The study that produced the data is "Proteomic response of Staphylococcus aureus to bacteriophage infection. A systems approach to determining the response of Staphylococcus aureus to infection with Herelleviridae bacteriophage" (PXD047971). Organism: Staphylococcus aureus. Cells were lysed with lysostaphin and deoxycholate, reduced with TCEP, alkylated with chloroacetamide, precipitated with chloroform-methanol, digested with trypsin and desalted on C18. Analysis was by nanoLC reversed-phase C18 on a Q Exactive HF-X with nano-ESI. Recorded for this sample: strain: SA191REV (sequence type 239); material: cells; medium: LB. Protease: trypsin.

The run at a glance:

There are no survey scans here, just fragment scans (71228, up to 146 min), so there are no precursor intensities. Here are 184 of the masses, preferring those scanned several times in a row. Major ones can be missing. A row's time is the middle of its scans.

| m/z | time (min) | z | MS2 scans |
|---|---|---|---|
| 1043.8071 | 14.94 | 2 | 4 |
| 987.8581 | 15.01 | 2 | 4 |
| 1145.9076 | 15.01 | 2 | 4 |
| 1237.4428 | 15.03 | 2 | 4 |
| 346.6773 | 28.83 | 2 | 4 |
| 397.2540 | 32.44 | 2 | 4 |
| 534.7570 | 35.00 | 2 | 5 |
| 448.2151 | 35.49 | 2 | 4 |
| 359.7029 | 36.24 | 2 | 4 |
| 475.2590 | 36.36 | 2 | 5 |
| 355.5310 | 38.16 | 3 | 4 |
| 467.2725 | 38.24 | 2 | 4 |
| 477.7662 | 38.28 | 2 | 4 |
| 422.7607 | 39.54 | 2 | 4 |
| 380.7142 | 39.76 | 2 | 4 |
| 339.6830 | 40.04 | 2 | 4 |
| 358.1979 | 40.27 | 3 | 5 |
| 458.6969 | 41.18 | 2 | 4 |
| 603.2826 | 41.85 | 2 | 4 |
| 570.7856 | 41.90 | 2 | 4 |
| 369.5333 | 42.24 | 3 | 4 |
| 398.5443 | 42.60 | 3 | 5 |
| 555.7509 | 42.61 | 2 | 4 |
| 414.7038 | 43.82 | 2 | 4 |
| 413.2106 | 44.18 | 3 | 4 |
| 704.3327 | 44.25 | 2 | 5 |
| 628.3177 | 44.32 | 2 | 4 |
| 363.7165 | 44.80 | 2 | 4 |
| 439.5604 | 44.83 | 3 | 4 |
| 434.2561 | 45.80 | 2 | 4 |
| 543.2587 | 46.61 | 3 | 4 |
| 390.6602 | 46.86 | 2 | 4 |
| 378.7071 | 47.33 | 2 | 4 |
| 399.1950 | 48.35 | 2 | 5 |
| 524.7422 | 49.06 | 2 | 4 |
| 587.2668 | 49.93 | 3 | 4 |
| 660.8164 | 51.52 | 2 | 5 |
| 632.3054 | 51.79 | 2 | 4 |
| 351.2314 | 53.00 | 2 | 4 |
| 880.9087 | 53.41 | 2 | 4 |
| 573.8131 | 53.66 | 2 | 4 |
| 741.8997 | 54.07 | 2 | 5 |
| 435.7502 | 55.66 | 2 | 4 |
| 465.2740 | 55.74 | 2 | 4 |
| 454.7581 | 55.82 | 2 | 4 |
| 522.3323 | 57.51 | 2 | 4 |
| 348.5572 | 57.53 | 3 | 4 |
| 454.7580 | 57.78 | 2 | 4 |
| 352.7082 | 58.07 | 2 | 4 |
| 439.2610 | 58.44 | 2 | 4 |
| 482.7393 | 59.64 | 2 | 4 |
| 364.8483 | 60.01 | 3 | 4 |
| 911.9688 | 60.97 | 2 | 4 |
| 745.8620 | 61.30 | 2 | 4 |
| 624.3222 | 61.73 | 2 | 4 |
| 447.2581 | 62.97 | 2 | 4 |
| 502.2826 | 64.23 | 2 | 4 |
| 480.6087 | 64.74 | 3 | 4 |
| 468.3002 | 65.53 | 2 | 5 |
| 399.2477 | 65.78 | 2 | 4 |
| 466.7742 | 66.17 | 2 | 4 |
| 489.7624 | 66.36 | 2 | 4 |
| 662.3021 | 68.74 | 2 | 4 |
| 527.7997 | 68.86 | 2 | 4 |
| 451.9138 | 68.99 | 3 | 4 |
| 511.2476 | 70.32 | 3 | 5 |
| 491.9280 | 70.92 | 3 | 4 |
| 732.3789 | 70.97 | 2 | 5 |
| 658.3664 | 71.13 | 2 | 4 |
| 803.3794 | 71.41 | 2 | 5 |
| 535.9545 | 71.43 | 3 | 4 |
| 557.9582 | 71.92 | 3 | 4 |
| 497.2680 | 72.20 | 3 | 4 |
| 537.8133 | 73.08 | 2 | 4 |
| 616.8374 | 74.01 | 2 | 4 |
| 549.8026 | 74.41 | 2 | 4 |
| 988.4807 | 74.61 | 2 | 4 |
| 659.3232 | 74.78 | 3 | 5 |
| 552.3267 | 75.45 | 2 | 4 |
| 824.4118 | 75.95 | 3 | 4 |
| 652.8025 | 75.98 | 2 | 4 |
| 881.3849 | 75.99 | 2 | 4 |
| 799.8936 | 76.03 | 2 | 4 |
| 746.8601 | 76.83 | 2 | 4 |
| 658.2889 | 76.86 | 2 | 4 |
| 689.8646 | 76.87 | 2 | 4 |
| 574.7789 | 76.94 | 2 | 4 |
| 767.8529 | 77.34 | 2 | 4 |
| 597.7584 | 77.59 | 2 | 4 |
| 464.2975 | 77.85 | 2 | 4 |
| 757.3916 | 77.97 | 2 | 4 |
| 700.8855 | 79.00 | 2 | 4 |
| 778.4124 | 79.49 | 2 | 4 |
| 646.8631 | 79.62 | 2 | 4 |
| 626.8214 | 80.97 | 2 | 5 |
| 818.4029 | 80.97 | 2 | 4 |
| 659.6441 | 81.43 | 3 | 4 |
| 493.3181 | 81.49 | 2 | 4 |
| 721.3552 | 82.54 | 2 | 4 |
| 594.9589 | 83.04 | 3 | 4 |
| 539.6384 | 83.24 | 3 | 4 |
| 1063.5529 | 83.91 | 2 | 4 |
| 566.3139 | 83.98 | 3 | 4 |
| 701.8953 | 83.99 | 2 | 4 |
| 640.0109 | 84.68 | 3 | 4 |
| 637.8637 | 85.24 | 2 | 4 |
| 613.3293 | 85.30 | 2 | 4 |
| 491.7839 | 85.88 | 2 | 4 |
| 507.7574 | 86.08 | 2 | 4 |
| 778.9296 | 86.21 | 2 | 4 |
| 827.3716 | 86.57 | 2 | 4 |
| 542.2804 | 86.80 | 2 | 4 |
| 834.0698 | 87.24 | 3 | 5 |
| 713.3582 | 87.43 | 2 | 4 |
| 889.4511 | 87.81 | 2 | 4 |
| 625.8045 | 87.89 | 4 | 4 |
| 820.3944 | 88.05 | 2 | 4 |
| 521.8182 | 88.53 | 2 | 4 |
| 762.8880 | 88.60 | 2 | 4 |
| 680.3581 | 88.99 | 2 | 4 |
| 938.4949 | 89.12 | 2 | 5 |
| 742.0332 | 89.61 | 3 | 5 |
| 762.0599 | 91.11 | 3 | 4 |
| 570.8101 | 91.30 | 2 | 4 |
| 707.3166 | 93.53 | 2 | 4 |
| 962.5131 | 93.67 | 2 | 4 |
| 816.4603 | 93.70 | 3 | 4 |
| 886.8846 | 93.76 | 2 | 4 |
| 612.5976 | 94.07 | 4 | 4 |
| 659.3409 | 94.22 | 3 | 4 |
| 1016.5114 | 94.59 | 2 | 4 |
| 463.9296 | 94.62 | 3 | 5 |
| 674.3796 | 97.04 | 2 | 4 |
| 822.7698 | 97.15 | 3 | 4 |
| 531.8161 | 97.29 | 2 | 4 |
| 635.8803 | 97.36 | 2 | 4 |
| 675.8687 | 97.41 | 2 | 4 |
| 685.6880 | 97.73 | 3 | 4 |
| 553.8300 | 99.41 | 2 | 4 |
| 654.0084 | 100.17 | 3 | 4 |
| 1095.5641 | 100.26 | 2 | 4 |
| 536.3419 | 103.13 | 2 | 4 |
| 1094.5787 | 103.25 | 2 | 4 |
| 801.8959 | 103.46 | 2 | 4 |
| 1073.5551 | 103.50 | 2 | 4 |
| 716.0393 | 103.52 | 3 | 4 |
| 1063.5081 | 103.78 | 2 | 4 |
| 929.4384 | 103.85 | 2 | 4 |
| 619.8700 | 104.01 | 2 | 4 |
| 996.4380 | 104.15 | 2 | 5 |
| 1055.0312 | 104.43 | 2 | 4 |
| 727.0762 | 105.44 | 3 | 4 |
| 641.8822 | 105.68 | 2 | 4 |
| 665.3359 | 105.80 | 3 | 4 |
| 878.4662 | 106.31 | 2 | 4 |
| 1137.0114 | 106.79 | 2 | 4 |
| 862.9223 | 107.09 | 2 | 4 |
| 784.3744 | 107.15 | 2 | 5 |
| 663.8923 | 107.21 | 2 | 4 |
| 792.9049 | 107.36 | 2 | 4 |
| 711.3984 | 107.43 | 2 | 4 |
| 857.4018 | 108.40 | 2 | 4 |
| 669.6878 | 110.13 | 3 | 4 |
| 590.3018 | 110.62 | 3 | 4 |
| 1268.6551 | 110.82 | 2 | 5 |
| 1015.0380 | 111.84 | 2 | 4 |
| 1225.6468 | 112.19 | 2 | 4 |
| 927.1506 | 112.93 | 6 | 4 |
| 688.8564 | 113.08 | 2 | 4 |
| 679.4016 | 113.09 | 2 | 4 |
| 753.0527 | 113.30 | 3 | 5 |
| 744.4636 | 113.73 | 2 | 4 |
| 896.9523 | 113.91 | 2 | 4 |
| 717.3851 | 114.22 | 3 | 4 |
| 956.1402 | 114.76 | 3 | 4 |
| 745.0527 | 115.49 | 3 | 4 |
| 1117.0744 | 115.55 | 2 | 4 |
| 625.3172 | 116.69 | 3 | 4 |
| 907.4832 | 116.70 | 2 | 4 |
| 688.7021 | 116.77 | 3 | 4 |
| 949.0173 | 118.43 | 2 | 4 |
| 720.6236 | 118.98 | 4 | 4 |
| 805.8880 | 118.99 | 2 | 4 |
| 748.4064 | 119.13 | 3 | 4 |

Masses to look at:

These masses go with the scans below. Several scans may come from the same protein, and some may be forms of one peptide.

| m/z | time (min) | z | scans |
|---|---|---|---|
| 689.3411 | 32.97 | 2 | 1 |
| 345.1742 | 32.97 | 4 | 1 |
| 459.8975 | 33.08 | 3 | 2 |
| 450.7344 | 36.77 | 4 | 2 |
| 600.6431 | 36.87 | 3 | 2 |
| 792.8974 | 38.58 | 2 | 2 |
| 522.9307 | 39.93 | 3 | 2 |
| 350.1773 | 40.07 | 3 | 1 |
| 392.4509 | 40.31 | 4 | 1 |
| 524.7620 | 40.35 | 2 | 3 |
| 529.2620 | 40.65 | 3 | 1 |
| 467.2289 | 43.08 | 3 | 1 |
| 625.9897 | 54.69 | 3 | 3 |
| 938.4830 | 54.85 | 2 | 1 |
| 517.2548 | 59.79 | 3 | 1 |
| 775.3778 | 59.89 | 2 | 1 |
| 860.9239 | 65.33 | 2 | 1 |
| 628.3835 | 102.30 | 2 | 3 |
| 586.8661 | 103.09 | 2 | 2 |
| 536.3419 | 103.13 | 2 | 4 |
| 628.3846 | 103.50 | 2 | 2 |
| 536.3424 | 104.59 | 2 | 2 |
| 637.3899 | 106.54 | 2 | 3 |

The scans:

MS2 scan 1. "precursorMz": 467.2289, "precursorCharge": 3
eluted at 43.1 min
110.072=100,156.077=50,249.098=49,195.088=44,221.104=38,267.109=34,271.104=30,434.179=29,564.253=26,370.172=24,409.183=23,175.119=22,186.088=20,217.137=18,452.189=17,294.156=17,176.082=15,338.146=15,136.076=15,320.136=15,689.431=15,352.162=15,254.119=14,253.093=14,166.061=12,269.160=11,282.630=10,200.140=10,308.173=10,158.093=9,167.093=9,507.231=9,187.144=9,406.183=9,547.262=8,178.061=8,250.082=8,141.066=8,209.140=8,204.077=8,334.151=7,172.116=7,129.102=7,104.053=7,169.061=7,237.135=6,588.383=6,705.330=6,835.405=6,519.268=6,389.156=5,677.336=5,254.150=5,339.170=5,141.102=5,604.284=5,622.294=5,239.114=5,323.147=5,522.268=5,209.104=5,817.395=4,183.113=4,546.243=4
Peaks accounted for:
- y1, 156.077
- y2, 271.104
- y3, 370.172
- y4, 507.231
- y4^2, 254.119
- y5, 564.253
- y5^2, 282.630
- y6, 677.336
- y6^2, 339.170
- y8, 835.405
- b2, 267.109
- b3, 338.146
- b4, 452.189
- b6, 622.294
- y2-H2O, 253.093
- y3-H2O, 352.162
- y5-H2O, 546.243
- y8-H2O, 817.395
- b2-H2O, 249.098
- b3-H2O, 320.136
- b4-H2O, 434.179
- b5-H2O, 547.262
- b6-H2O, 604.284
- b7-H2O, 705.330
- a2, 239.114
- internal AN-CO, 158.093
- internal GH-CO, 167.093
- internal AN, 186.088
- internal GH, 195.088
- internal HA, 209.104
- internal HV-CO, 209.140
- internal HV, 237.135
- internal GHV, 294.156
- internal IGH, 308.173
- internal HAN, 323.147
- internal GHVD, 409.183
- immonium H, 110.072
Ranking:
1. EHANIGTIGHVDH [0.99]
Protein: Elongation factor Tu (tuf, P64028)

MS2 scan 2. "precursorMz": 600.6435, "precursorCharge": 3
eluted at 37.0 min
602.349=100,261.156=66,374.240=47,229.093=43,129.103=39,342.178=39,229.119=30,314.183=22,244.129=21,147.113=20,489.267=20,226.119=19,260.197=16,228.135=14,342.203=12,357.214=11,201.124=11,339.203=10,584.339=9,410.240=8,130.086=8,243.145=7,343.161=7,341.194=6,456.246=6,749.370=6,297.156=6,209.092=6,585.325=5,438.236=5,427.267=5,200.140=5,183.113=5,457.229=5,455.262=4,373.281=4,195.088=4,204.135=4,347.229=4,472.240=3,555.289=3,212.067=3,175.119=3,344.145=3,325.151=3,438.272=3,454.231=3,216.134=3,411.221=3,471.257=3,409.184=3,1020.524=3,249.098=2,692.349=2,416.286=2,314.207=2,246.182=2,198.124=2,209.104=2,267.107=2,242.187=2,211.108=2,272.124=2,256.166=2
Peaks accounted for:
- y1, 147.113
- y2, 204.135
- y3, 341.194
- y5, 555.289
- y6, 692.349
- y7, 749.370
- y10, 1020.524
- b2, 216.134
- y1-H2O, 129.103
- y1-NH3, 130.086
- b2-H2O, 198.124
Ranking:
1. SKEHANIGTIGHVDHGK [0.90]
Protein: Elongation factor Tu (tuf, P64028)

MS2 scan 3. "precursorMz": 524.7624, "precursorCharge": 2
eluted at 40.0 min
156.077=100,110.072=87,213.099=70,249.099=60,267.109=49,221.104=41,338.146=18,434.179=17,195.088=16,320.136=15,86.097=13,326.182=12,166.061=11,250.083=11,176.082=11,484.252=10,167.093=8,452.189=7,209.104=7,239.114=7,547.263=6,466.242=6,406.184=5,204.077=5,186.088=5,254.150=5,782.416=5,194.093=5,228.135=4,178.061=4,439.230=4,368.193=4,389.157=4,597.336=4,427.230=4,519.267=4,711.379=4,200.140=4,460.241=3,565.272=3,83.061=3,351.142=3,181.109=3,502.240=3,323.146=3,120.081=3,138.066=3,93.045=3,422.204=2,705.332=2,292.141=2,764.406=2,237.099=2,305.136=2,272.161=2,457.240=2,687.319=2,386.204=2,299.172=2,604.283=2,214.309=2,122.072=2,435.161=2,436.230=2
Against scan 1, the neutral mass is about 351.15 Da lighter. The peaks in common include that scan's b2, b3, b4 and y1. Moved by the same mass: that scan's y5 to 213.099 (y2 here), y6 to 326.182 (y3 here), y8 to 484.252 (y5 here).
Peaks accounted for:
- y1, 156.077
- y2, 213.099
- y3, 326.182
- y4, 427.230
- y5, 484.252
- y6, 597.336
- y6^2, 299.172
- y7, 711.379
- y8, 782.416
- y9^2, 460.241
- b2, 267.109
- b3, 338.146
- b4, 452.189
- b5, 565.272
- y1-H2O, 138.066
- y2-H2O, 195.088
- y5-H2O, 466.242
- y8-H2O, 764.406
- b2-H2O, 249.099
- b3-H2O, 320.136
- b4-H2O, 434.179
- b4-NH3, 435.161
- b5-H2O, 547.263
- b6-H2O, 604.283
- b7-H2O, 705.332
- a2, 239.114
- internal HA-CO, 181.109
- internal AN, 186.088
- internal NI-CO, 200.140
- internal HA, 209.104
- internal NI, 228.135
- internal IGT-H2O, 254.150
- internal IGT, 272.161
- internal HAN, 323.146
- internal NIGT, 386.204
- internal HANI, 436.230
- immonium L/I, 86.097
- immonium H, 110.072
Ranking:
1. EHANIGTIGH [0.99]
Protein: Elongation factor Tu (tuf, P64028)

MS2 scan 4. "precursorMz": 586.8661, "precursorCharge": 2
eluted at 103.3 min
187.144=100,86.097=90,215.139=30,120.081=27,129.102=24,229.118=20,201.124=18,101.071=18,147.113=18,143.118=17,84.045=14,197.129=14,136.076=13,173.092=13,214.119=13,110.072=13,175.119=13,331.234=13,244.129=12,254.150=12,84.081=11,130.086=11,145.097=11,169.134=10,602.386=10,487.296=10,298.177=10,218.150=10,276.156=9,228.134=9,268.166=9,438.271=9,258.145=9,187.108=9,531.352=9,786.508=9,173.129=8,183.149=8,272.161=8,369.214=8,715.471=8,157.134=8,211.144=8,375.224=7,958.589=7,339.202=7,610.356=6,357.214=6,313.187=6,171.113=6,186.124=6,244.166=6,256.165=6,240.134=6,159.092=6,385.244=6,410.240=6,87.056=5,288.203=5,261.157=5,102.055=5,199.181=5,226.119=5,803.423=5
Peaks accounted for:
- y1, 147.113
- y2, 218.150
- y3, 331.234
- y5, 531.352
- y6, 602.386
- y7, 715.471
- y8, 786.508
- y10, 958.589
- b2, 215.139
- y1-H2O, 129.102
- y1-NH3, 130.086
- y2-NH3, 201.124
- y8-NH3^2, 385.244
- b2-H2O, 197.129
- b3-H2O, 298.177
- b4-H2O, 369.214
- a2, 187.144
- internal TA-CO, 145.097
- internal TA, 173.092
- internal TAA-H2O, 226.119
- internal TAA, 244.129
- internal ATV-H2O, 254.150
- internal AAI, 256.165
- internal ATV, 272.161
- internal LTAA, 357.214
- immonium K-NH3, 84.081
- immonium L/I, 86.097
Ranking:
1. TLTAAIATVLAK [0.99]
Protein: Elongation factor Tu (tuf, P64028)

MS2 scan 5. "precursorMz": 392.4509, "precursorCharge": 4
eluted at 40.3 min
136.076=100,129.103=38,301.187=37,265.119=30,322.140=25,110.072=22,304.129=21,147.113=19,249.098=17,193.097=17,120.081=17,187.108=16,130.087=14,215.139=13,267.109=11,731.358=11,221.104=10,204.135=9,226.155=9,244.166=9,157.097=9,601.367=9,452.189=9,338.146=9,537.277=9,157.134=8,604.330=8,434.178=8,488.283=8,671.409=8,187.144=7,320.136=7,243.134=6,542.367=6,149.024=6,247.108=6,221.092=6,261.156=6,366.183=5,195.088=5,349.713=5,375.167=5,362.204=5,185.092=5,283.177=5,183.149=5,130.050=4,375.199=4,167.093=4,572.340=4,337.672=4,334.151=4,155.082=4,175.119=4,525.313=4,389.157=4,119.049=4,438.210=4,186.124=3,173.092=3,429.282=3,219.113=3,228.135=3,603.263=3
Compared with scan 1, this peptide measures about 167.11 Da heavier. Recurring here: scan 1's b2, b3 and b4. Moved by the same mass, divided by the ion's charge: scan 1's y2 to 438.210 (y4 here), y3 to 537.277 (y5 here), y4^2 to 337.672 (y6^2 here), y5 to 731.358 (y7 here), y5^2 to 366.183 (y7^2 here).
Peaks accounted for:
- y1, 147.113
- y2, 204.135
- y4, 438.210
- y5, 537.277
- y6^2, 337.672
- y7, 731.358
- y7^2, 366.183
- b2, 267.109
- b3, 338.146
- b4, 452.189
- y1-H2O, 129.103
- y1-NH3, 130.087
- y2-H2O, 186.124
- y2-NH3, 187.108
- b2-H2O, 249.098
- b3-H2O, 320.136
- b4-H2O, 434.178
- internal HVD[Dehydrated], 334.151
- immonium H, 110.072
Ranking:
1. EHANIGTIGHVD[Dehydrated]HGK [0.85]
2. something else [0.15]
Protein: Elongation factor Tu (tuf, P64028)

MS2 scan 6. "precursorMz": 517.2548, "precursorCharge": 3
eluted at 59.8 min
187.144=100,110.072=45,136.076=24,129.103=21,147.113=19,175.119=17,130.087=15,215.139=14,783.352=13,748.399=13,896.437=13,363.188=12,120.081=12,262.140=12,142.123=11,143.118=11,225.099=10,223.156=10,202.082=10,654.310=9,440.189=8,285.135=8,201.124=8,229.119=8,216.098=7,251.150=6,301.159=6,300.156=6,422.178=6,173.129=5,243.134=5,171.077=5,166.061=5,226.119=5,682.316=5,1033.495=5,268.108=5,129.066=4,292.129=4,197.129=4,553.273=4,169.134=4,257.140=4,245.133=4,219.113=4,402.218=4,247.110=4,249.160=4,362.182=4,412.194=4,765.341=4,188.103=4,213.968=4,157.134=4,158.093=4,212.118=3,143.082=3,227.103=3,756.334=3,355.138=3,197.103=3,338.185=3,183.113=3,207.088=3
Peaks accounted for:
- y1, 147.113
- y2, 262.140
- y3, 363.188
- y6, 783.352
- y8, 1033.495
- b2, 215.139
- y1-H2O, 129.103
- y1-NH3, 130.087
- y6-H2O, 765.341
- b2-H2O, 197.129
- a2, 187.144
- internal NT-CO, 188.103
- internal SH-CO, 197.103
- internal SH-H2O, 207.088
- internal NT, 216.098
- internal HI-CO, 223.156
- internal SH, 225.099
- internal IE, 243.134
- internal HI, 251.150
- internal YQ, 292.129
- internal SHI, 338.185
- internal NTSH, 440.189
- immonium H, 110.072
- immonium Y, 136.076
Ranking:
1. TINTSHIEYQTDK [0.99]
Protein: Elongation factor Tu (tuf, P64028)

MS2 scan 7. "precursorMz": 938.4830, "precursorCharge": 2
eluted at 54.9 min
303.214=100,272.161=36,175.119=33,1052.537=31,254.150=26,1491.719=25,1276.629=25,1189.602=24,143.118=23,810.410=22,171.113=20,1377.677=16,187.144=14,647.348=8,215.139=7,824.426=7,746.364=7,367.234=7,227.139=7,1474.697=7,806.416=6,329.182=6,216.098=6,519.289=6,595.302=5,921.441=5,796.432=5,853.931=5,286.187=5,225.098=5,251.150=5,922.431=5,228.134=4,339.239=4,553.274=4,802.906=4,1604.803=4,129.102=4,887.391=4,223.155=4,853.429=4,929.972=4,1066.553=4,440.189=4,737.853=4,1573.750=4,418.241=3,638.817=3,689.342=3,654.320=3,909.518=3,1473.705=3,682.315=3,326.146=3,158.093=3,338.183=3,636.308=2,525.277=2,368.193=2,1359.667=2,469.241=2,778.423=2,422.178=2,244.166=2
Peaks accounted for:
- y1, 175.119
- y2, 303.214
- y3, 418.241
- y4, 519.289
- y5, 647.348
- y6, 810.410
- y8, 1052.537
- y9, 1189.602
- y9^2, 595.302
- y10, 1276.629
- y10^2, 638.817
- y11, 1377.677
- y11^2, 689.342
- y12, 1491.719
- y12^2, 746.364
- y13, 1604.803
- y13^2, 802.906
- y14^2, 853.429
- b2, 171.113
- b3, 272.161
- b8, 824.426
- b10, 1066.553
- b14, 1573.750
- y1-NH3, 158.093
- y2-NH3, 286.187
- y7-H2O, 921.441
- y7-NH3, 922.431
- y11-H2O, 1359.667
- y12-H2O, 1473.705
- y12-NH3, 1474.697
- y12-NH3^2, 737.853
- b3-H2O, 254.150
- b4-H2O, 367.234
- b8-H2O, 806.416
- a2, 143.118
- a3, 244.166
- a8, 796.432
- precursor-NH3^2, 929.972
- internal IT-CO, 187.144
- internal IT, 215.139
- internal NT, 216.098
- internal HI-CO, 223.155
- internal SH, 225.098
- internal IN, 228.134
- internal HI, 251.150
- internal TSH, 326.146
- internal TIN, 329.182
- internal SHI, 338.183
- internal NTSH, 440.189
- y14^2 iso1, 853.931
Ranking:
1. GITINTSHIEYQTDKR [0.99]
Protein: Elongation factor Tu (tuf, P64028)

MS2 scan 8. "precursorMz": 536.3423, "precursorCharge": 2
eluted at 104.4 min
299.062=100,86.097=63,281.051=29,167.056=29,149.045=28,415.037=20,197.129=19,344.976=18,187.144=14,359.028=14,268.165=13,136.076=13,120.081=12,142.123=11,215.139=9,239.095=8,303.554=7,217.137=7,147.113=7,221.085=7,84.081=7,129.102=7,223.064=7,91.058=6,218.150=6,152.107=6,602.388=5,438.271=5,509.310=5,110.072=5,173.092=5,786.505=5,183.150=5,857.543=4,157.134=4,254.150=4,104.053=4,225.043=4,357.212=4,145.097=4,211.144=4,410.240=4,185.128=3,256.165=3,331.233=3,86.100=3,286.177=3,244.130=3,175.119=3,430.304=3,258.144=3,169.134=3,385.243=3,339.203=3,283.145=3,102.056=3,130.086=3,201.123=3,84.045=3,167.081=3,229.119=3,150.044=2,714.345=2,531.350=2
Against scan 4, this peptide measures about 101.05 Da lighter. The peaks in common include scan 4's y1, y2, y3, y5, y6 and y8. Shifted by that mass: that scan's y10 to 857.543 (y9 here).
Peaks accounted for:
- y1, 147.113
- y2, 218.150
- y3, 331.233
- y4, 430.304
- y5, 531.350
- y6, 602.388
- y8, 786.505
- y9, 857.543
- b2, 215.139
- b3, 286.177
- b4, 357.212
- y1-H2O, 129.102
- y1-NH3, 130.086
- y2-NH3, 201.123
- y8-NH3^2, 385.243
- b2-H2O, 197.129
- b3-H2O, 268.165
- b4-H2O, 339.203
- a2, 187.144
- internal TAA, 244.130
- internal AAI, 256.165
- immonium K-NH3, 84.081
- immonium L/I, 86.097
Ranking:
1. LTAAIATVLAK [0.99]
Protein: Elongation factor Tu (tuf, P64028)

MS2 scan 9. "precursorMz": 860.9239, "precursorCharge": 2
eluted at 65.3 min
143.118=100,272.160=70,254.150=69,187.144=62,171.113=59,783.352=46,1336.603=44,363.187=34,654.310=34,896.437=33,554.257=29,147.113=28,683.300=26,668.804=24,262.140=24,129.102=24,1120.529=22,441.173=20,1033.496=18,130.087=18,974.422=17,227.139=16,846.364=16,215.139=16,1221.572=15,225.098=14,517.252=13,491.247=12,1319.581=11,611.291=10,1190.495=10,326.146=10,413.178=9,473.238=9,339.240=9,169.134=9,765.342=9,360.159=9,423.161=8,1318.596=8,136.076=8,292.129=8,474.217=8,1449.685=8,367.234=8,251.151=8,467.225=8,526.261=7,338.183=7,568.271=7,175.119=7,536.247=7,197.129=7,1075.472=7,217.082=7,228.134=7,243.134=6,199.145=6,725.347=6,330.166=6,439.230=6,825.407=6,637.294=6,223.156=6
Compared with scan 7, this peptide measures about 155.12 Da lighter. Recurring here: that scan's b2 and b3. Shifted by that mass, divided by the ion's charge: that scan's y12 to 1336.603 (y11 here), y12^2 to 668.804 (y11^2 here), y13 to 1449.685 (y12 here), y13^2 to 725.347 (y12^2 here).
Peaks accounted for:
- y1, 147.113
- y2, 262.140
- y3, 363.187
- y4, 491.247
- y5, 654.310
- y6, 783.352
- y7, 896.437
- y8, 1033.496
- y8^2, 517.252
- y9, 1120.529
- y10, 1221.572
- y10^2, 611.291
- y11, 1336.603
- y11^2, 668.804
- y12, 1449.685
- y12^2, 725.347
- b2, 171.113
- b3, 272.160
- b8, 825.407
- y1-H2O, 129.102
- y1-NH3, 130.087
- y4-H2O, 473.238
- y4-NH3, 474.217
- y6-H2O, 765.342
- y11-H2O, 1318.596
- y11-NH3, 1319.581
- b3-H2O, 254.150
- b4-H2O, 367.234
- a2, 143.118
- internal IT-CO, 187.144
- internal IT-H2O, 197.129
- internal IT, 215.139
- internal N[Deamidated]T, 217.082
- internal HI-CO, 223.156
- internal SH, 225.098
- internal IE, 243.134
- internal HI, 251.151
- internal YQ, 292.129
- internal TSH, 326.146
- internal TIN[Deamidated], 330.166
- internal SHI, 338.183
- internal TSHI, 439.230
- internal N[Deamidated]TSH, 441.173
- internal SHIE, 467.225
- immonium Y, 136.076
Ranking:
1. GITIN[Deamidated]TSHIEYQTDK [0.99]
Protein: Elongation factor Tu (tuf, P64028)

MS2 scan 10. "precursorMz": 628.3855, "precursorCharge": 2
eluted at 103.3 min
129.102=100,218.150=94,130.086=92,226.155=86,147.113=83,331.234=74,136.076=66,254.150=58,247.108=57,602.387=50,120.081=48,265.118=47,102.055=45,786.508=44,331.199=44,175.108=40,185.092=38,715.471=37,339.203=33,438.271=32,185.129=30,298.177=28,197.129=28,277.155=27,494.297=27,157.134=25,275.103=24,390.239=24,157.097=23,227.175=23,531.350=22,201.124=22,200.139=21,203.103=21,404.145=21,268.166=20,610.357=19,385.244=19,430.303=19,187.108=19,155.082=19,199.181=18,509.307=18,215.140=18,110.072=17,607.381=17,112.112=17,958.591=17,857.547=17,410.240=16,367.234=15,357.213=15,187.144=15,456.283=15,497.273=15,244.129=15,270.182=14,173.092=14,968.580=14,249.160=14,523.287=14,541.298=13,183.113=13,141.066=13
Peaks accounted for:
- y1, 147.113
- y2, 218.150
- y3, 331.234
- y4, 430.303
- y5, 531.350
- y6, 602.387
- y7, 715.471
- y8, 786.508
- y9, 857.547
- y10, 958.591
- b2, 185.092
- b3, 298.177
- b6, 541.298
- y1-H2O, 129.102
- y1-NH3, 130.086
- y2-H2O, 200.139
- y2-NH3, 201.124
- y8-NH3^2, 385.244
- b6-H2O, 523.287
- a2, 157.097
- a3, 270.182
- internal TAA, 244.129
- internal LTAA, 357.213
Ranking:
1. TT[Dehydrated]LTAAIATVLAK [0.35]
2. T[Dehydrated]TLTAAIATVLAK [0.25]
3. TTLT[Dehydrated]AAIATVLAK [0.20]
4. something else [0.20]
The peaks do not settle the modification site.
Protein: Elongation factor Tu (tuf, P64028)

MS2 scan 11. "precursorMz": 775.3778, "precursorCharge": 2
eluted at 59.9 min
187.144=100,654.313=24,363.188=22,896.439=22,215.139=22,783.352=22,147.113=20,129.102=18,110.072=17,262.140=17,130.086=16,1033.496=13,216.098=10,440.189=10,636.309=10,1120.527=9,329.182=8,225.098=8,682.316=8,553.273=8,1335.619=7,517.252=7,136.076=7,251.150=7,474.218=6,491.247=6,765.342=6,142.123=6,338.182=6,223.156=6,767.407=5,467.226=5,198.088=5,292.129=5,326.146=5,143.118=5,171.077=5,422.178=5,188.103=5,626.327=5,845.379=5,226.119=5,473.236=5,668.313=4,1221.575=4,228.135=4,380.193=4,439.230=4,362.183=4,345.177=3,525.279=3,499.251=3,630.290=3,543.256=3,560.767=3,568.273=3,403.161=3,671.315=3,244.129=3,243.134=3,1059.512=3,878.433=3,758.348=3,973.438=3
The same neutral mass as scan 6, in a different charge state and at about the same time. The peaks in common include scan 6's b2, y1, y2, y3, y6 and y8.
Peaks accounted for:
- y1, 147.113
- y2, 262.140
- y3, 363.188
- y4, 491.247
- y6, 783.352
- y8, 1033.496
- y9, 1120.527
- y9^2, 560.767
- y10, 1221.575
- y11, 1335.619
- y11^2, 668.313
- b2, 215.139
- b3, 329.182
- b7, 767.407
- b8, 896.439
- b9, 1059.512
- y1-H2O, 129.102
- y1-NH3, 130.086
- y2-H2O, 244.129
- y3-H2O, 345.177
- y4-H2O, 473.236
- y4-NH3, 474.218
- y6-H2O, 765.342
- b5-H2O, 499.251
- b6-H2O, 636.309
- b8-H2O, 878.433
- a2, 187.144
- internal NT-CO, 188.103
- internal NT-H2O, 198.088
- internal NT, 216.098
- internal HI-CO, 223.156
- internal SH, 225.098
- internal IN, 228.135
- internal IE, 243.134
- internal HI, 251.150
- internal YQ, 292.129
- internal TSH, 326.146
- internal SHI, 338.182
- internal HIE-H2O, 362.183
- internal HIE, 380.193
- internal TSHI, 439.230
- internal NTSH, 440.189
- internal SHIE, 467.226
- internal HIEY, 543.256
- immonium H, 110.072
- immonium Y, 136.076
Ranking:
1. TINTSHIEYQTDK [0.99]
Protein: Elongation factor Tu (tuf, P64028)

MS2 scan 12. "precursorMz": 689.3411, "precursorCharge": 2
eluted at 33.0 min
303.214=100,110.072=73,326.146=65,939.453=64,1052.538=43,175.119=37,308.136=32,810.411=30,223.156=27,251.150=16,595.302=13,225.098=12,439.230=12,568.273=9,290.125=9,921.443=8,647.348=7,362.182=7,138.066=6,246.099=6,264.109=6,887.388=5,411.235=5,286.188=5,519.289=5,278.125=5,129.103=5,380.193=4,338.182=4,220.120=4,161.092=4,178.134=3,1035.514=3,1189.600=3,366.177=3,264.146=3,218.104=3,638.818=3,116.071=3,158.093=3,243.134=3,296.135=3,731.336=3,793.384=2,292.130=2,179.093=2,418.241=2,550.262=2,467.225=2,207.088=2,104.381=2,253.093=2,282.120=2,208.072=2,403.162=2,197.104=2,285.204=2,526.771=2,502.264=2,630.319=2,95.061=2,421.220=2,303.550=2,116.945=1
Compared with scan 7, this peptide measures about 498.28 Da lighter. The peaks in common include scan 7's y3, y4, y5, y6, y8, y9, y9^2 and y10^2. Shifted by that mass: that scan's b8 to 326.146 (b3 here), b10 to 568.273 (b5 here).
Peaks accounted for:
- y1, 175.119
- y2, 303.214
- y3, 418.241
- y4, 519.289
- y5, 647.348
- y6, 810.411
- y7, 939.453
- y8, 1052.538
- y8^2, 526.771
- y9, 1189.600
- y9^2, 595.302
- y10^2, 638.818
- b3, 326.146
- b4, 439.230
- b5, 568.273
- b6, 731.336
- y1-NH3, 158.093
- y2-H2O, 285.204
- y2-NH3, 286.188
- y4-NH3, 502.264
- y5-NH3, 630.319
- y6-NH3, 793.384
- y7-H2O, 921.443
- y8-NH3, 1035.514
- b3-H2O, 308.136
- b4-H2O, 421.220
- b5-H2O, 550.262
- a2, 161.092
- a4, 411.235
- internal SH-CO, 197.104
- internal SH-H2O, 207.088
- internal HI-CO, 223.156
- internal SH, 225.098
- internal IE, 243.134
- internal HI, 251.150
- internal YQ, 292.130
- internal SHI, 338.182
- internal HIE-H2O, 362.182
- internal HIE, 380.193
- internal SHIE, 467.225
- immonium H, 110.072
Ranking:
1. TSHIEYQTDKR [0.99]
Protein: Elongation factor Tu (tuf, P64028)

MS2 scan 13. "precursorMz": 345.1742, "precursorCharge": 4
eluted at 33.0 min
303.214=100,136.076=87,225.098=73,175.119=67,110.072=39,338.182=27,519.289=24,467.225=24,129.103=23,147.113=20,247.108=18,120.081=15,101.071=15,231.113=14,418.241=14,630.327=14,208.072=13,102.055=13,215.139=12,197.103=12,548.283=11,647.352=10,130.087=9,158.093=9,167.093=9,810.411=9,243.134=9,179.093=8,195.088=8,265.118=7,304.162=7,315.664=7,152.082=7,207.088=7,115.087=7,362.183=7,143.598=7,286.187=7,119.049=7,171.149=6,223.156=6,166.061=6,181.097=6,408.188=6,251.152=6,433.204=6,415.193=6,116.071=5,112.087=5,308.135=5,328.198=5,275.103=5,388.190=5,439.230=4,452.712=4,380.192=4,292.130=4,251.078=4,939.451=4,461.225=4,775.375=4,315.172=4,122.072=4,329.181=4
Same neutral mass as scan 12, at another charge and at about the same time. The peaks in common include that scan's b4, y1, y2, y3, y4, y5, y6 and y7.
Peaks accounted for:
- y1, 175.119
- y2, 303.214
- y3, 418.241
- y4, 519.289
- y5, 647.352
- y6, 810.411
- y7, 939.451
- b4, 439.230
- y1-NH3, 158.093
- y2-NH3, 286.187
- y2-NH3^2, 143.598
- y5-NH3, 630.327
- y5-H2O^2, 315.172
- y5-NH3^2, 315.664
- y7-H2O^2, 461.225
- b3-H2O, 308.135
- internal SH-CO, 197.103
- internal SH-H2O, 207.088
- internal IE-CO, 215.139
- internal HI-CO, 223.156
- internal SH, 225.098
- internal IE, 243.134
- internal HI, 251.152
- internal YQ, 292.130
- internal SHI, 338.182
- internal HIE-H2O, 362.183
- internal HIE, 380.192
- internal SHIE, 467.225
- immonium Q, 101.071
- immonium E, 102.055
- immonium H, 110.072
- immonium R-NH3, 112.087
- immonium Y, 136.076
Ranking:
1. TSHIEYQTDKR [0.99]
Protein: Elongation factor Tu (tuf, P64028)

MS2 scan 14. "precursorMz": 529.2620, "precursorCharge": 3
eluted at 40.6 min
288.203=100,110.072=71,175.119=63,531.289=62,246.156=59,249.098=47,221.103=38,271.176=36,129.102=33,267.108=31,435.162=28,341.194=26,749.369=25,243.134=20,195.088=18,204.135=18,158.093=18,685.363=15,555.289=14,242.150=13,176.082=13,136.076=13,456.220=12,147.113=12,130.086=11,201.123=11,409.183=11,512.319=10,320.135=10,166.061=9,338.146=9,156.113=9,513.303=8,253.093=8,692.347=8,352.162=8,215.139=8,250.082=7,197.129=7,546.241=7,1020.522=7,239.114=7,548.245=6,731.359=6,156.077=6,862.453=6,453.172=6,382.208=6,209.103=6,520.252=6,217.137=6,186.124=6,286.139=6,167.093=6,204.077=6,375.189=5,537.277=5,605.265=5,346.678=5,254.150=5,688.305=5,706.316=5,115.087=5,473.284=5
Relative to scan 5, this peptide measures about 18.99 Da heavier. The peaks in common include scan 5's b2, b3, y1 and y2.
Peaks accounted for:
- y1, 147.113
- y2, 204.135
- y3, 341.194
- y4, 456.220
- y5, 555.289
- y6, 692.347
- y6^2, 346.678
- y7, 749.369
- y7^2, 375.189
- y8, 862.453
- y10, 1020.522
- b2, 267.108
- b3, 338.146
- b4, 453.172
- y1-H2O, 129.102
- y1-NH3, 130.086
- y2-H2O, 186.124
- y5-H2O, 537.277
- y7-H2O, 731.359
- b2-H2O, 249.098
- b3-H2O, 320.135
- b4-H2O, 435.162
- b5-H2O, 548.245
- b6-H2O, 605.265
- b7-H2O, 706.316
- a2, 239.114
- internal N[Deamidated]IG, 286.139
- internal HVD, 352.162
- internal GHVD, 409.183
- immonium H, 110.072
Ranking:
1. EHAN[Deamidated]IGTIGHVDHGK [0.99]
Protein: Elongation factor Tu (tuf, P64028)

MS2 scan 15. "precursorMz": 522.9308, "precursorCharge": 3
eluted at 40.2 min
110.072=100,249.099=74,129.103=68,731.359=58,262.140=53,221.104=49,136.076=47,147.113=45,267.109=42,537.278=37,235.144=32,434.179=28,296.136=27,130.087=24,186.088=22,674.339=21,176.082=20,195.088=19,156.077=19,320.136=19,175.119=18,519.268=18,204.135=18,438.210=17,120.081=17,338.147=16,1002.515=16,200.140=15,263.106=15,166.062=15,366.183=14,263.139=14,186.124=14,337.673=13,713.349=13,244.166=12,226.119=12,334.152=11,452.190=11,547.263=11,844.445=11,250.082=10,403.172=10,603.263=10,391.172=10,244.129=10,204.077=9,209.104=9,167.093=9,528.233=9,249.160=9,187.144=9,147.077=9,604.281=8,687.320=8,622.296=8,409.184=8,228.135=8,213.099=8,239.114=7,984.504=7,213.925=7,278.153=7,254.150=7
Same neutral mass as scan 5, in a different charge state and at about the same time. The peaks in common include that scan's b4, y1, y2, y4, y5, y6^2, y7 and y7^2.
Peaks accounted for:
- y1, 147.113
- y2, 204.135
- y4, 438.210
- y5, 537.278
- y6, 674.339
- y6^2, 337.673
- y7, 731.359
- y7^2, 366.183
- y8, 844.445
- y10, 1002.515
- b2, 267.109
- b3, 338.147
- b4, 452.190
- b6, 622.296
- y1-H2O, 129.103
- y1-NH3, 130.087
- y2-H2O, 186.124
- y5-H2O, 519.268
- y7-H2O, 713.349
- y10-H2O, 984.504
- b2-H2O, 249.099
- b3-H2O, 320.136
- b4-H2O, 434.179
- b5-H2O, 547.263
- b6-H2O, 604.281
- a2, 239.114
- internal GH-CO, 167.093
- internal AN, 186.088
- internal GH, 195.088
- internal NI-CO, 200.140
- internal HA, 209.104
- internal NI, 228.135
- internal HVD[Dehydrated], 334.152
- internal GHVD[Dehydrated], 391.172
- immonium H, 110.072
Ranking:
1. EHANIGTIGHVD[Dehydrated]HGK [0.85]
2. something else [0.15]
Protein: Elongation factor Tu (tuf, P64028)

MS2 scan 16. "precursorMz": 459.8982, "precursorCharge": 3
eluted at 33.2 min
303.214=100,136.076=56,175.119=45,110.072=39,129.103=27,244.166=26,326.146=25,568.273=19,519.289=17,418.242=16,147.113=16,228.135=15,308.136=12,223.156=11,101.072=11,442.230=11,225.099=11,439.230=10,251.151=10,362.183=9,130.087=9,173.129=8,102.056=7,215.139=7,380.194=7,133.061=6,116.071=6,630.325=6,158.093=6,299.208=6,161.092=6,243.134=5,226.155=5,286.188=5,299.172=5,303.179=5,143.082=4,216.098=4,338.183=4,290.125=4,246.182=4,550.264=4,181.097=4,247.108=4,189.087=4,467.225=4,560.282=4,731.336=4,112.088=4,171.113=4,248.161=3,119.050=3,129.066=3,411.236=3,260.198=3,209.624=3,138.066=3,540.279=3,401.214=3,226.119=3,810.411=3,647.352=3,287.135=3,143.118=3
Same neutral mass as scan 13, in a different charge state and at about the same time. The peaks in common include that scan's b4, y1, y2, y3, y4, y5 and y6.
Peaks accounted for:
- y1, 175.119
- y2, 303.214
- y3, 418.242
- y3^2, 209.624
- y4, 519.289
- y5, 647.352
- y6, 810.411
- b2, 189.087
- b3, 326.146
- b4, 439.230
- b5, 568.273
- b6, 731.336
- y1-NH3, 158.093
- y2-NH3, 286.188
- y3-NH3, 401.214
- y5-NH3, 630.325
- b3-H2O, 308.136
- b5-H2O, 550.264
- a2, 161.092
- a4, 411.236
- a5, 540.279
- internal IE-CO, 215.139
- internal HI-CO, 223.156
- internal SH, 225.099
- internal IE, 243.134
- internal HI, 251.151
- internal SHI, 338.183
- internal HIE-H2O, 362.183
- internal HIE, 380.194
- internal SHIE, 467.225
- immonium Q, 101.072
- immonium E, 102.056
- immonium H, 110.072
- immonium R-NH3, 112.088
- immonium Y, 136.076
Ranking:
1. TSHIEYQTDKR [0.99]
Protein: Elongation factor Tu (tuf, P64028)

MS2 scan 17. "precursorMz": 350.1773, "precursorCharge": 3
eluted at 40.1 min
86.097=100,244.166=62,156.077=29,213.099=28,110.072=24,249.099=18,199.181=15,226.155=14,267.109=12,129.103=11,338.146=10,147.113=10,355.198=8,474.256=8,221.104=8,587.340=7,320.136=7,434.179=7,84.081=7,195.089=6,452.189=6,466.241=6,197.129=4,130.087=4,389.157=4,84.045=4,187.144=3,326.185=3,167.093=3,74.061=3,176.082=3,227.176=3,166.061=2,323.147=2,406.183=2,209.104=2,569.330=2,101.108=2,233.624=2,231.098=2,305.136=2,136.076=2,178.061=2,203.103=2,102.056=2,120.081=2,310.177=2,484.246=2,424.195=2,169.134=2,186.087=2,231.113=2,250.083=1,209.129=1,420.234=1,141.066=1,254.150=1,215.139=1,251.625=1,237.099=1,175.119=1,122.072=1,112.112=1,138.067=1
Same neutral mass as scan 3, at another charge and at about the same time. The peaks in common include scan 3's b2, b3, b4, y1, y2 and y3.
Peaks accounted for:
- y1, 156.077
- y2, 213.099
- y3, 326.185
- b2, 267.109
- b3, 338.146
- b4, 452.189
- y1-H2O, 138.067
- y2-H2O, 195.089
- y5-H2O, 466.241
- y5-H2O^2, 233.624
- b2-H2O, 249.099
- b3-H2O, 320.136
- b4-H2O, 434.179
- a1, 102.056
- a4, 424.195
- internal AN, 186.087
- internal TI-CO, 187.144
- internal TI-H2O, 197.129
- internal HA, 209.104
- internal TI, 215.139
- internal HAN, 323.147
- immonium T, 74.061
- immonium E-H2O, 84.045
- immonium L/I, 86.097
- immonium H, 110.072
Ranking:
1. EHANIGTIGH [0.99]
Protein: Elongation factor Tu (tuf, P64028)

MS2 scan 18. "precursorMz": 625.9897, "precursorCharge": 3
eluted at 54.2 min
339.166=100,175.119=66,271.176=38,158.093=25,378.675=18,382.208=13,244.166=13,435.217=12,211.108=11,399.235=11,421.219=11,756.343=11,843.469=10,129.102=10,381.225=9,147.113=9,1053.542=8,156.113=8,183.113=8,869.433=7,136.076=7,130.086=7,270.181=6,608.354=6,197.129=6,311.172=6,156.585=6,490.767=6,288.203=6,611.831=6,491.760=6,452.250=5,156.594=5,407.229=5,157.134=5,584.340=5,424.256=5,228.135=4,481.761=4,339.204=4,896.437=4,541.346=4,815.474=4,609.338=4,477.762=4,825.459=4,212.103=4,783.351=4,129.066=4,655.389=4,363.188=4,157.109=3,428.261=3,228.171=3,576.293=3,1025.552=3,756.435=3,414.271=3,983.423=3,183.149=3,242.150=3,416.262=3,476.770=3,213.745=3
Compared with scan 6, the neutral mass is about 326.20 Da heavier. Recurring here: that scan's y1, y3 and y6. Shifted by that mass: scan 6's b2 to 541.346 (b5 here).
Peaks accounted for:
- y1, 147.113
- y3, 363.188
- y6, 783.351
- y7, 896.437
- b4, 428.261
- b5, 541.346
- b5^2, 271.176
- b6, 655.389
- b7, 756.435
- b8, 843.469
- b9^2, 490.767
- b11^2, 611.831
- y1-H2O, 129.102
- y1-NH3, 130.086
- b8-H2O, 825.459
- b9-H2O^2, 481.761
- a8, 815.474
- immonium Y, 136.076
Ranking:
1. RGITINTSHIEYQTDK [0.99]
Protein: Elongation factor Tu (tuf, P64028)

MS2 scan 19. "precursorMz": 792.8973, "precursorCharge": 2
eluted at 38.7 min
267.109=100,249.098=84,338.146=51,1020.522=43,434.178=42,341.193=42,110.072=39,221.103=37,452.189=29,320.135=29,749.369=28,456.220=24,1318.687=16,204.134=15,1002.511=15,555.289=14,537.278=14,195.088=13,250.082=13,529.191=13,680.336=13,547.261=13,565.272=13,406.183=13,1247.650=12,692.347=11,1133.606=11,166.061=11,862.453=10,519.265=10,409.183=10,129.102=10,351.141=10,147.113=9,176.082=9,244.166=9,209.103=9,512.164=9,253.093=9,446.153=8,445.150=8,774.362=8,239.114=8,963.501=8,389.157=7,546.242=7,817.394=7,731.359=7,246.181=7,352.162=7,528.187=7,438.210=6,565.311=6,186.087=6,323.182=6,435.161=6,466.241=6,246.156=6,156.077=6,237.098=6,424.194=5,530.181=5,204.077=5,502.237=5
Compared with scan 14, the neutral mass is about 0.98 Da lighter. Recurring here: that scan's y2, y3, y4, y5, y6, y7, y8 and y10. Moved by the same mass: scan 14's b4 to 452.189.
Peaks accounted for:
- y1, 147.113
- y2, 204.134
- y3, 341.193
- y4, 456.220
- y5, 555.289
- y6, 692.347
- y7, 749.369
- y8, 862.453
- y9, 963.501
- y10, 1020.522
- y11, 1133.606
- y12, 1247.650
- y13, 1318.687
- b2, 267.109
- b3, 338.146
- b4, 452.189
- b5, 565.272
- y1-H2O, 129.102
- y3-H2O, 323.182
- y4-H2O, 438.210
- y5-H2O, 537.278
- y7-H2O, 731.359
- y10-H2O, 1002.511
- b2-H2O, 249.098
- b3-H2O, 320.135
- b4-H2O, 434.178
- b4-NH3, 435.161
- b5-H2O, 547.261
- a2, 239.114
- a4, 424.194
- internal AN, 186.087
- internal GH, 195.088
- internal HA, 209.103
- internal DH, 253.093
- internal HVD, 352.162
- internal GHVD, 409.183
- immonium H, 110.072
Ranking:
1. EHANIGTIGHVDHGK [0.99]
Protein: Elongation factor Tu (tuf, P64028)

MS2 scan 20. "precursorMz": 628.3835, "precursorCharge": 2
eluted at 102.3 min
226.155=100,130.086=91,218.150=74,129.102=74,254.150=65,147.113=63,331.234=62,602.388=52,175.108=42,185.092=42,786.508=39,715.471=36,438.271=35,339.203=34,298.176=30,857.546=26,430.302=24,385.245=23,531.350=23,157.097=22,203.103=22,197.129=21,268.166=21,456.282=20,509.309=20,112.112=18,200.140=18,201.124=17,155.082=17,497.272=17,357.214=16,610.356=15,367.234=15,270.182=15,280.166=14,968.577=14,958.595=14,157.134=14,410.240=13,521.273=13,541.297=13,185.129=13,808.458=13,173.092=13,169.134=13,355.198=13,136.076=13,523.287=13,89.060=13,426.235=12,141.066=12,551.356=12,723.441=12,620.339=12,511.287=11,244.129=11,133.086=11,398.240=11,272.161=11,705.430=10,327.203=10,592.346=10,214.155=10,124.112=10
Peaks accounted for:
- y1, 147.113
- y2, 218.150
- y3, 331.234
- y4, 430.302
- y5, 531.350
- y6, 602.388
- y7, 715.471
- y8, 786.508
- y9, 857.546
- y10, 958.595
- b2, 185.092
- b3, 298.176
- b6, 541.297
- y1-H2O, 129.102
- y1-NH3, 130.086
- y2-H2O, 200.140
- y2-NH3, 201.124
- y8-NH3^2, 385.245
- b3-H2O, 280.166
- b6-H2O, 523.287
- b9-H2O, 808.458
- a2, 157.097
- a3, 270.182
- internal TA-H2O, 155.082
- internal AI-CO, 157.134
- internal T[Dehydrated]L-CO, 169.134
- internal TA, 173.092
- internal AI, 185.129
- internal T[Dehydrated]L, 197.129
- internal TAA, 244.129
- internal ATV-H2O, 254.150
- internal ATV, 272.161
- internal AAIA, 327.203
- internal LTAA, 357.214
Ranking:
1. TT[Dehydrated]LTAAIATVLAK [0.40]
2. T[Dehydrated]TLTAAIATVLAK [0.40]
3. something else [0.20]
The peaks do not settle the modification site.
Protein: Elongation factor Tu (tuf, P64028)

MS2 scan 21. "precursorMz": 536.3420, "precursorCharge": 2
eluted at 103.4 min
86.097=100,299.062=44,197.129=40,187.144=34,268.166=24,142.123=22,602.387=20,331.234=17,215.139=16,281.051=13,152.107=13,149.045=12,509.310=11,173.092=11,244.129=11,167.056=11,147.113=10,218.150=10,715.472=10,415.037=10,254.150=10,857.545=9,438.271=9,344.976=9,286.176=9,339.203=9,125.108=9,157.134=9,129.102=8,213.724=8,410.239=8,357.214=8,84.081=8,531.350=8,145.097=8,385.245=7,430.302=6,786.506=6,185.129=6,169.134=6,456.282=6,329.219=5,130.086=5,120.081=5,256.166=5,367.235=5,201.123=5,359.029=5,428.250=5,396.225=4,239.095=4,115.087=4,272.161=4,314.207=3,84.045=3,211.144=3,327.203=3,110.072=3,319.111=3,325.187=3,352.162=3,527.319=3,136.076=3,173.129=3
Same precursor as scan 8. The peaks in common include that scan's y1, y2, y3, y4, y5, y6, y8 and y9.
Peaks accounted for:
- y1, 147.113
- y2, 218.150
- y3, 331.234
- y4, 430.302
- y5, 531.350
- y6, 602.387
- y7, 715.472
- y8, 786.506
- y9, 857.545
- b2, 215.139
- b3, 286.176
- b4, 357.214
- y1-H2O, 129.102
- y1-NH3, 130.086
- y2-NH3, 201.123
- y3-NH3, 314.207
- y8-NH3^2, 385.245
- b2-H2O, 197.129
- b3-H2O, 268.166
- b4-H2O, 339.203
- a2, 187.144
- a4, 329.219
- internal TA-CO, 145.097
- internal AI-CO, 157.134
- internal TA, 173.092
- internal AI, 185.129
- internal TAA, 244.129
- internal ATV-H2O, 254.150
- internal AAI, 256.166
- internal ATV, 272.161
- internal AAIA, 327.203
- immonium K-NH3, 84.081
- immonium L/I, 86.097
Ranking:
1. LTAAIATVLAK [0.99]
Protein: Elongation factor Tu (tuf, P64028)

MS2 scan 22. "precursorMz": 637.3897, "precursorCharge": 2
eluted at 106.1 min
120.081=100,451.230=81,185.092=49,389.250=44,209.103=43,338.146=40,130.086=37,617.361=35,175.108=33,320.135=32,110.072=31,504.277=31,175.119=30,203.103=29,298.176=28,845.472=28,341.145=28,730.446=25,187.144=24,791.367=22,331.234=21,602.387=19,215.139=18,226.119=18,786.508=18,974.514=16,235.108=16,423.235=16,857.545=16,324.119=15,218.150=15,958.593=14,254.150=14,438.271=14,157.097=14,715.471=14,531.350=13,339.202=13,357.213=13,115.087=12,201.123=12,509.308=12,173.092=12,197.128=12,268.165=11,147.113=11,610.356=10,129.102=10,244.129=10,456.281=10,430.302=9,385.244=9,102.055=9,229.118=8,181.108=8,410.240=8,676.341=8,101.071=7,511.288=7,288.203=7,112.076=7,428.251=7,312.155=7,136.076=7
Compared with scan 4, the neutral mass is about 101.05 Da heavier. The peaks in common include scan 4's y1, y2, y3, y5, y6, y7, y8 and y10.
Peaks accounted for:
- y1, 147.113
- y2, 218.150
- y3, 331.234
- y4, 430.302
- y5, 531.350
- y6, 602.387
- y7, 715.471
- y8, 786.508
- y9, 857.545
- y10, 958.593
- b2, 203.103
- y1-H2O, 129.102
- y1-NH3, 130.086
- y2-NH3, 201.123
- y8-NH3^2, 385.244
- b2-H2O, 185.092
- b3-H2O, 298.176
- a2, 175.108
- internal TAA-H2O, 226.119
- internal TAA, 244.129
- internal LTAA, 357.213
Ranking:
1. TTLTAAIATVLAK [0.99]
Protein: Elongation factor Tu (tuf, P64028)
Looks chimeric with: HAELPQDFEDLLDTIR/3 at m/z 637.99, with y1 175.119, b2 209.103, y2 288.203, b3 338.146, y3 389.250, b4 451.230, y4 504.277, y5 617.361, b6 676.341, y6 730.446, b7 791.367, y7 845.472, y8 974.514

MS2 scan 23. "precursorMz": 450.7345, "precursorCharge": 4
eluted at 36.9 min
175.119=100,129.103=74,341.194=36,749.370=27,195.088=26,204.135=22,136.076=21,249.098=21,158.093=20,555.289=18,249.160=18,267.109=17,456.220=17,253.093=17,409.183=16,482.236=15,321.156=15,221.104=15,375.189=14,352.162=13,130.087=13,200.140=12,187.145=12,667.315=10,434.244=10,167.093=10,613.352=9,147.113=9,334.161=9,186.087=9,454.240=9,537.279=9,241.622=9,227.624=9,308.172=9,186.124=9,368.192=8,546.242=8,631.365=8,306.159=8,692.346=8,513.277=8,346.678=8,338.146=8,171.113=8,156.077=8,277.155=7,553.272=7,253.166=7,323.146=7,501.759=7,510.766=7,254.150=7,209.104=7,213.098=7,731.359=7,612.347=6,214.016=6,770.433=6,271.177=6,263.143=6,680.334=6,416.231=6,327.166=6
The same neutral mass as scan 2, at another charge and at about the same time. Shared peaks include scan 2's y1, y2, y3, y5, y6 and y7.
Peaks accounted for:
- y1, 147.113
- y2, 204.135
- y3, 341.194
- y4, 456.220
- y5, 555.289
- y6, 692.346
- y6^2, 346.678
- y7, 749.370
- y7^2, 375.189
- y10^2, 510.766
- b4, 482.236
- b4^2, 241.622
- b5, 553.272
- b6, 667.315
- b6^2, 334.161
- y1-H2O, 129.103
- y1-NH3, 130.087
- y2-H2O, 186.124
- y5-H2O, 537.279
- y7-H2O, 731.359
- y10-H2O^2, 501.759
- b3-H2O, 327.166
- a4, 454.240
- internal IGH, 308.172
- internal HAN, 323.146
- internal EHA, 338.146
- internal HVD, 352.162
- internal GHVD, 409.183
Ranking:
1. SKEHANIGTIGHVDHGK [0.99]
Protein: Elongation factor Tu (tuf, P64028)

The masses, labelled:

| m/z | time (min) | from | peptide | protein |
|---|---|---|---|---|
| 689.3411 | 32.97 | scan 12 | TSHIEYQTDKR | tuf |
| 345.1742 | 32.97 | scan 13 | TSHIEYQTDKR | tuf |
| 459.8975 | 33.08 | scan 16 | TSHIEYQTDKR | tuf |
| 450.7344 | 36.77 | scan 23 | SKEHANIGTIGHVDHGK | tuf |
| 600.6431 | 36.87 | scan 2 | SKEHANIGTIGHVDHGK | tuf |
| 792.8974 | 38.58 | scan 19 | EHANIGTIGHVDHGK | tuf |
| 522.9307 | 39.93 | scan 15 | EHANIGTIGHVD[Dehydrated]HGK | tuf |
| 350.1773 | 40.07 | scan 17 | EHANIGTIGH | tuf |
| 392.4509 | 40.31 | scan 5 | EHANIGTIGHVD[Dehydrated]HGK | tuf |
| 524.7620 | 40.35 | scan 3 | EHANIGTIGH | tuf |
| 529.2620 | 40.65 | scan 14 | EHAN[Deamidated]IGTIGHVDHGK | tuf |
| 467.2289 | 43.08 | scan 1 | EHANIGTIGHVDH | tuf |
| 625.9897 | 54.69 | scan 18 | RGITINTSHIEYQTDK | tuf |
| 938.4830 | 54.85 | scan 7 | GITINTSHIEYQTDKR | tuf |
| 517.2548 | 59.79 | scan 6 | TINTSHIEYQTDK | tuf |
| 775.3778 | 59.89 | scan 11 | TINTSHIEYQTDK | tuf |
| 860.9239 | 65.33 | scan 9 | GITIN[Deamidated]TSHIEYQTDK | tuf |
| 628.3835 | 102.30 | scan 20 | TT[Dehydrated]LTAAIATVLAK (site uncertain) | tuf |
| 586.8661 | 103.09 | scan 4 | TLTAAIATVLAK | tuf |
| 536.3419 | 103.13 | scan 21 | LTAAIATVLAK | tuf |
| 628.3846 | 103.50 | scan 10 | TT[Dehydrated]LTAAIATVLAK (site uncertain) | tuf |
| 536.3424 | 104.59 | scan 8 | LTAAIATVLAK | tuf |
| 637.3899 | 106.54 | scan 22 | TTLTAAIATVLAK | tuf |

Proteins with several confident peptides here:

- Scans 1, 2, 3, 4, 5, 6, 7, 8, 9, 10, 11, 12, 13, 14, 15, 16, 17, 18, 19, 20, 21, 22 and 23: 12 peptides of Elongation factor Tu (tuf, P64028). These scans cover residues 9-38 and 59-75 of its 394 residues.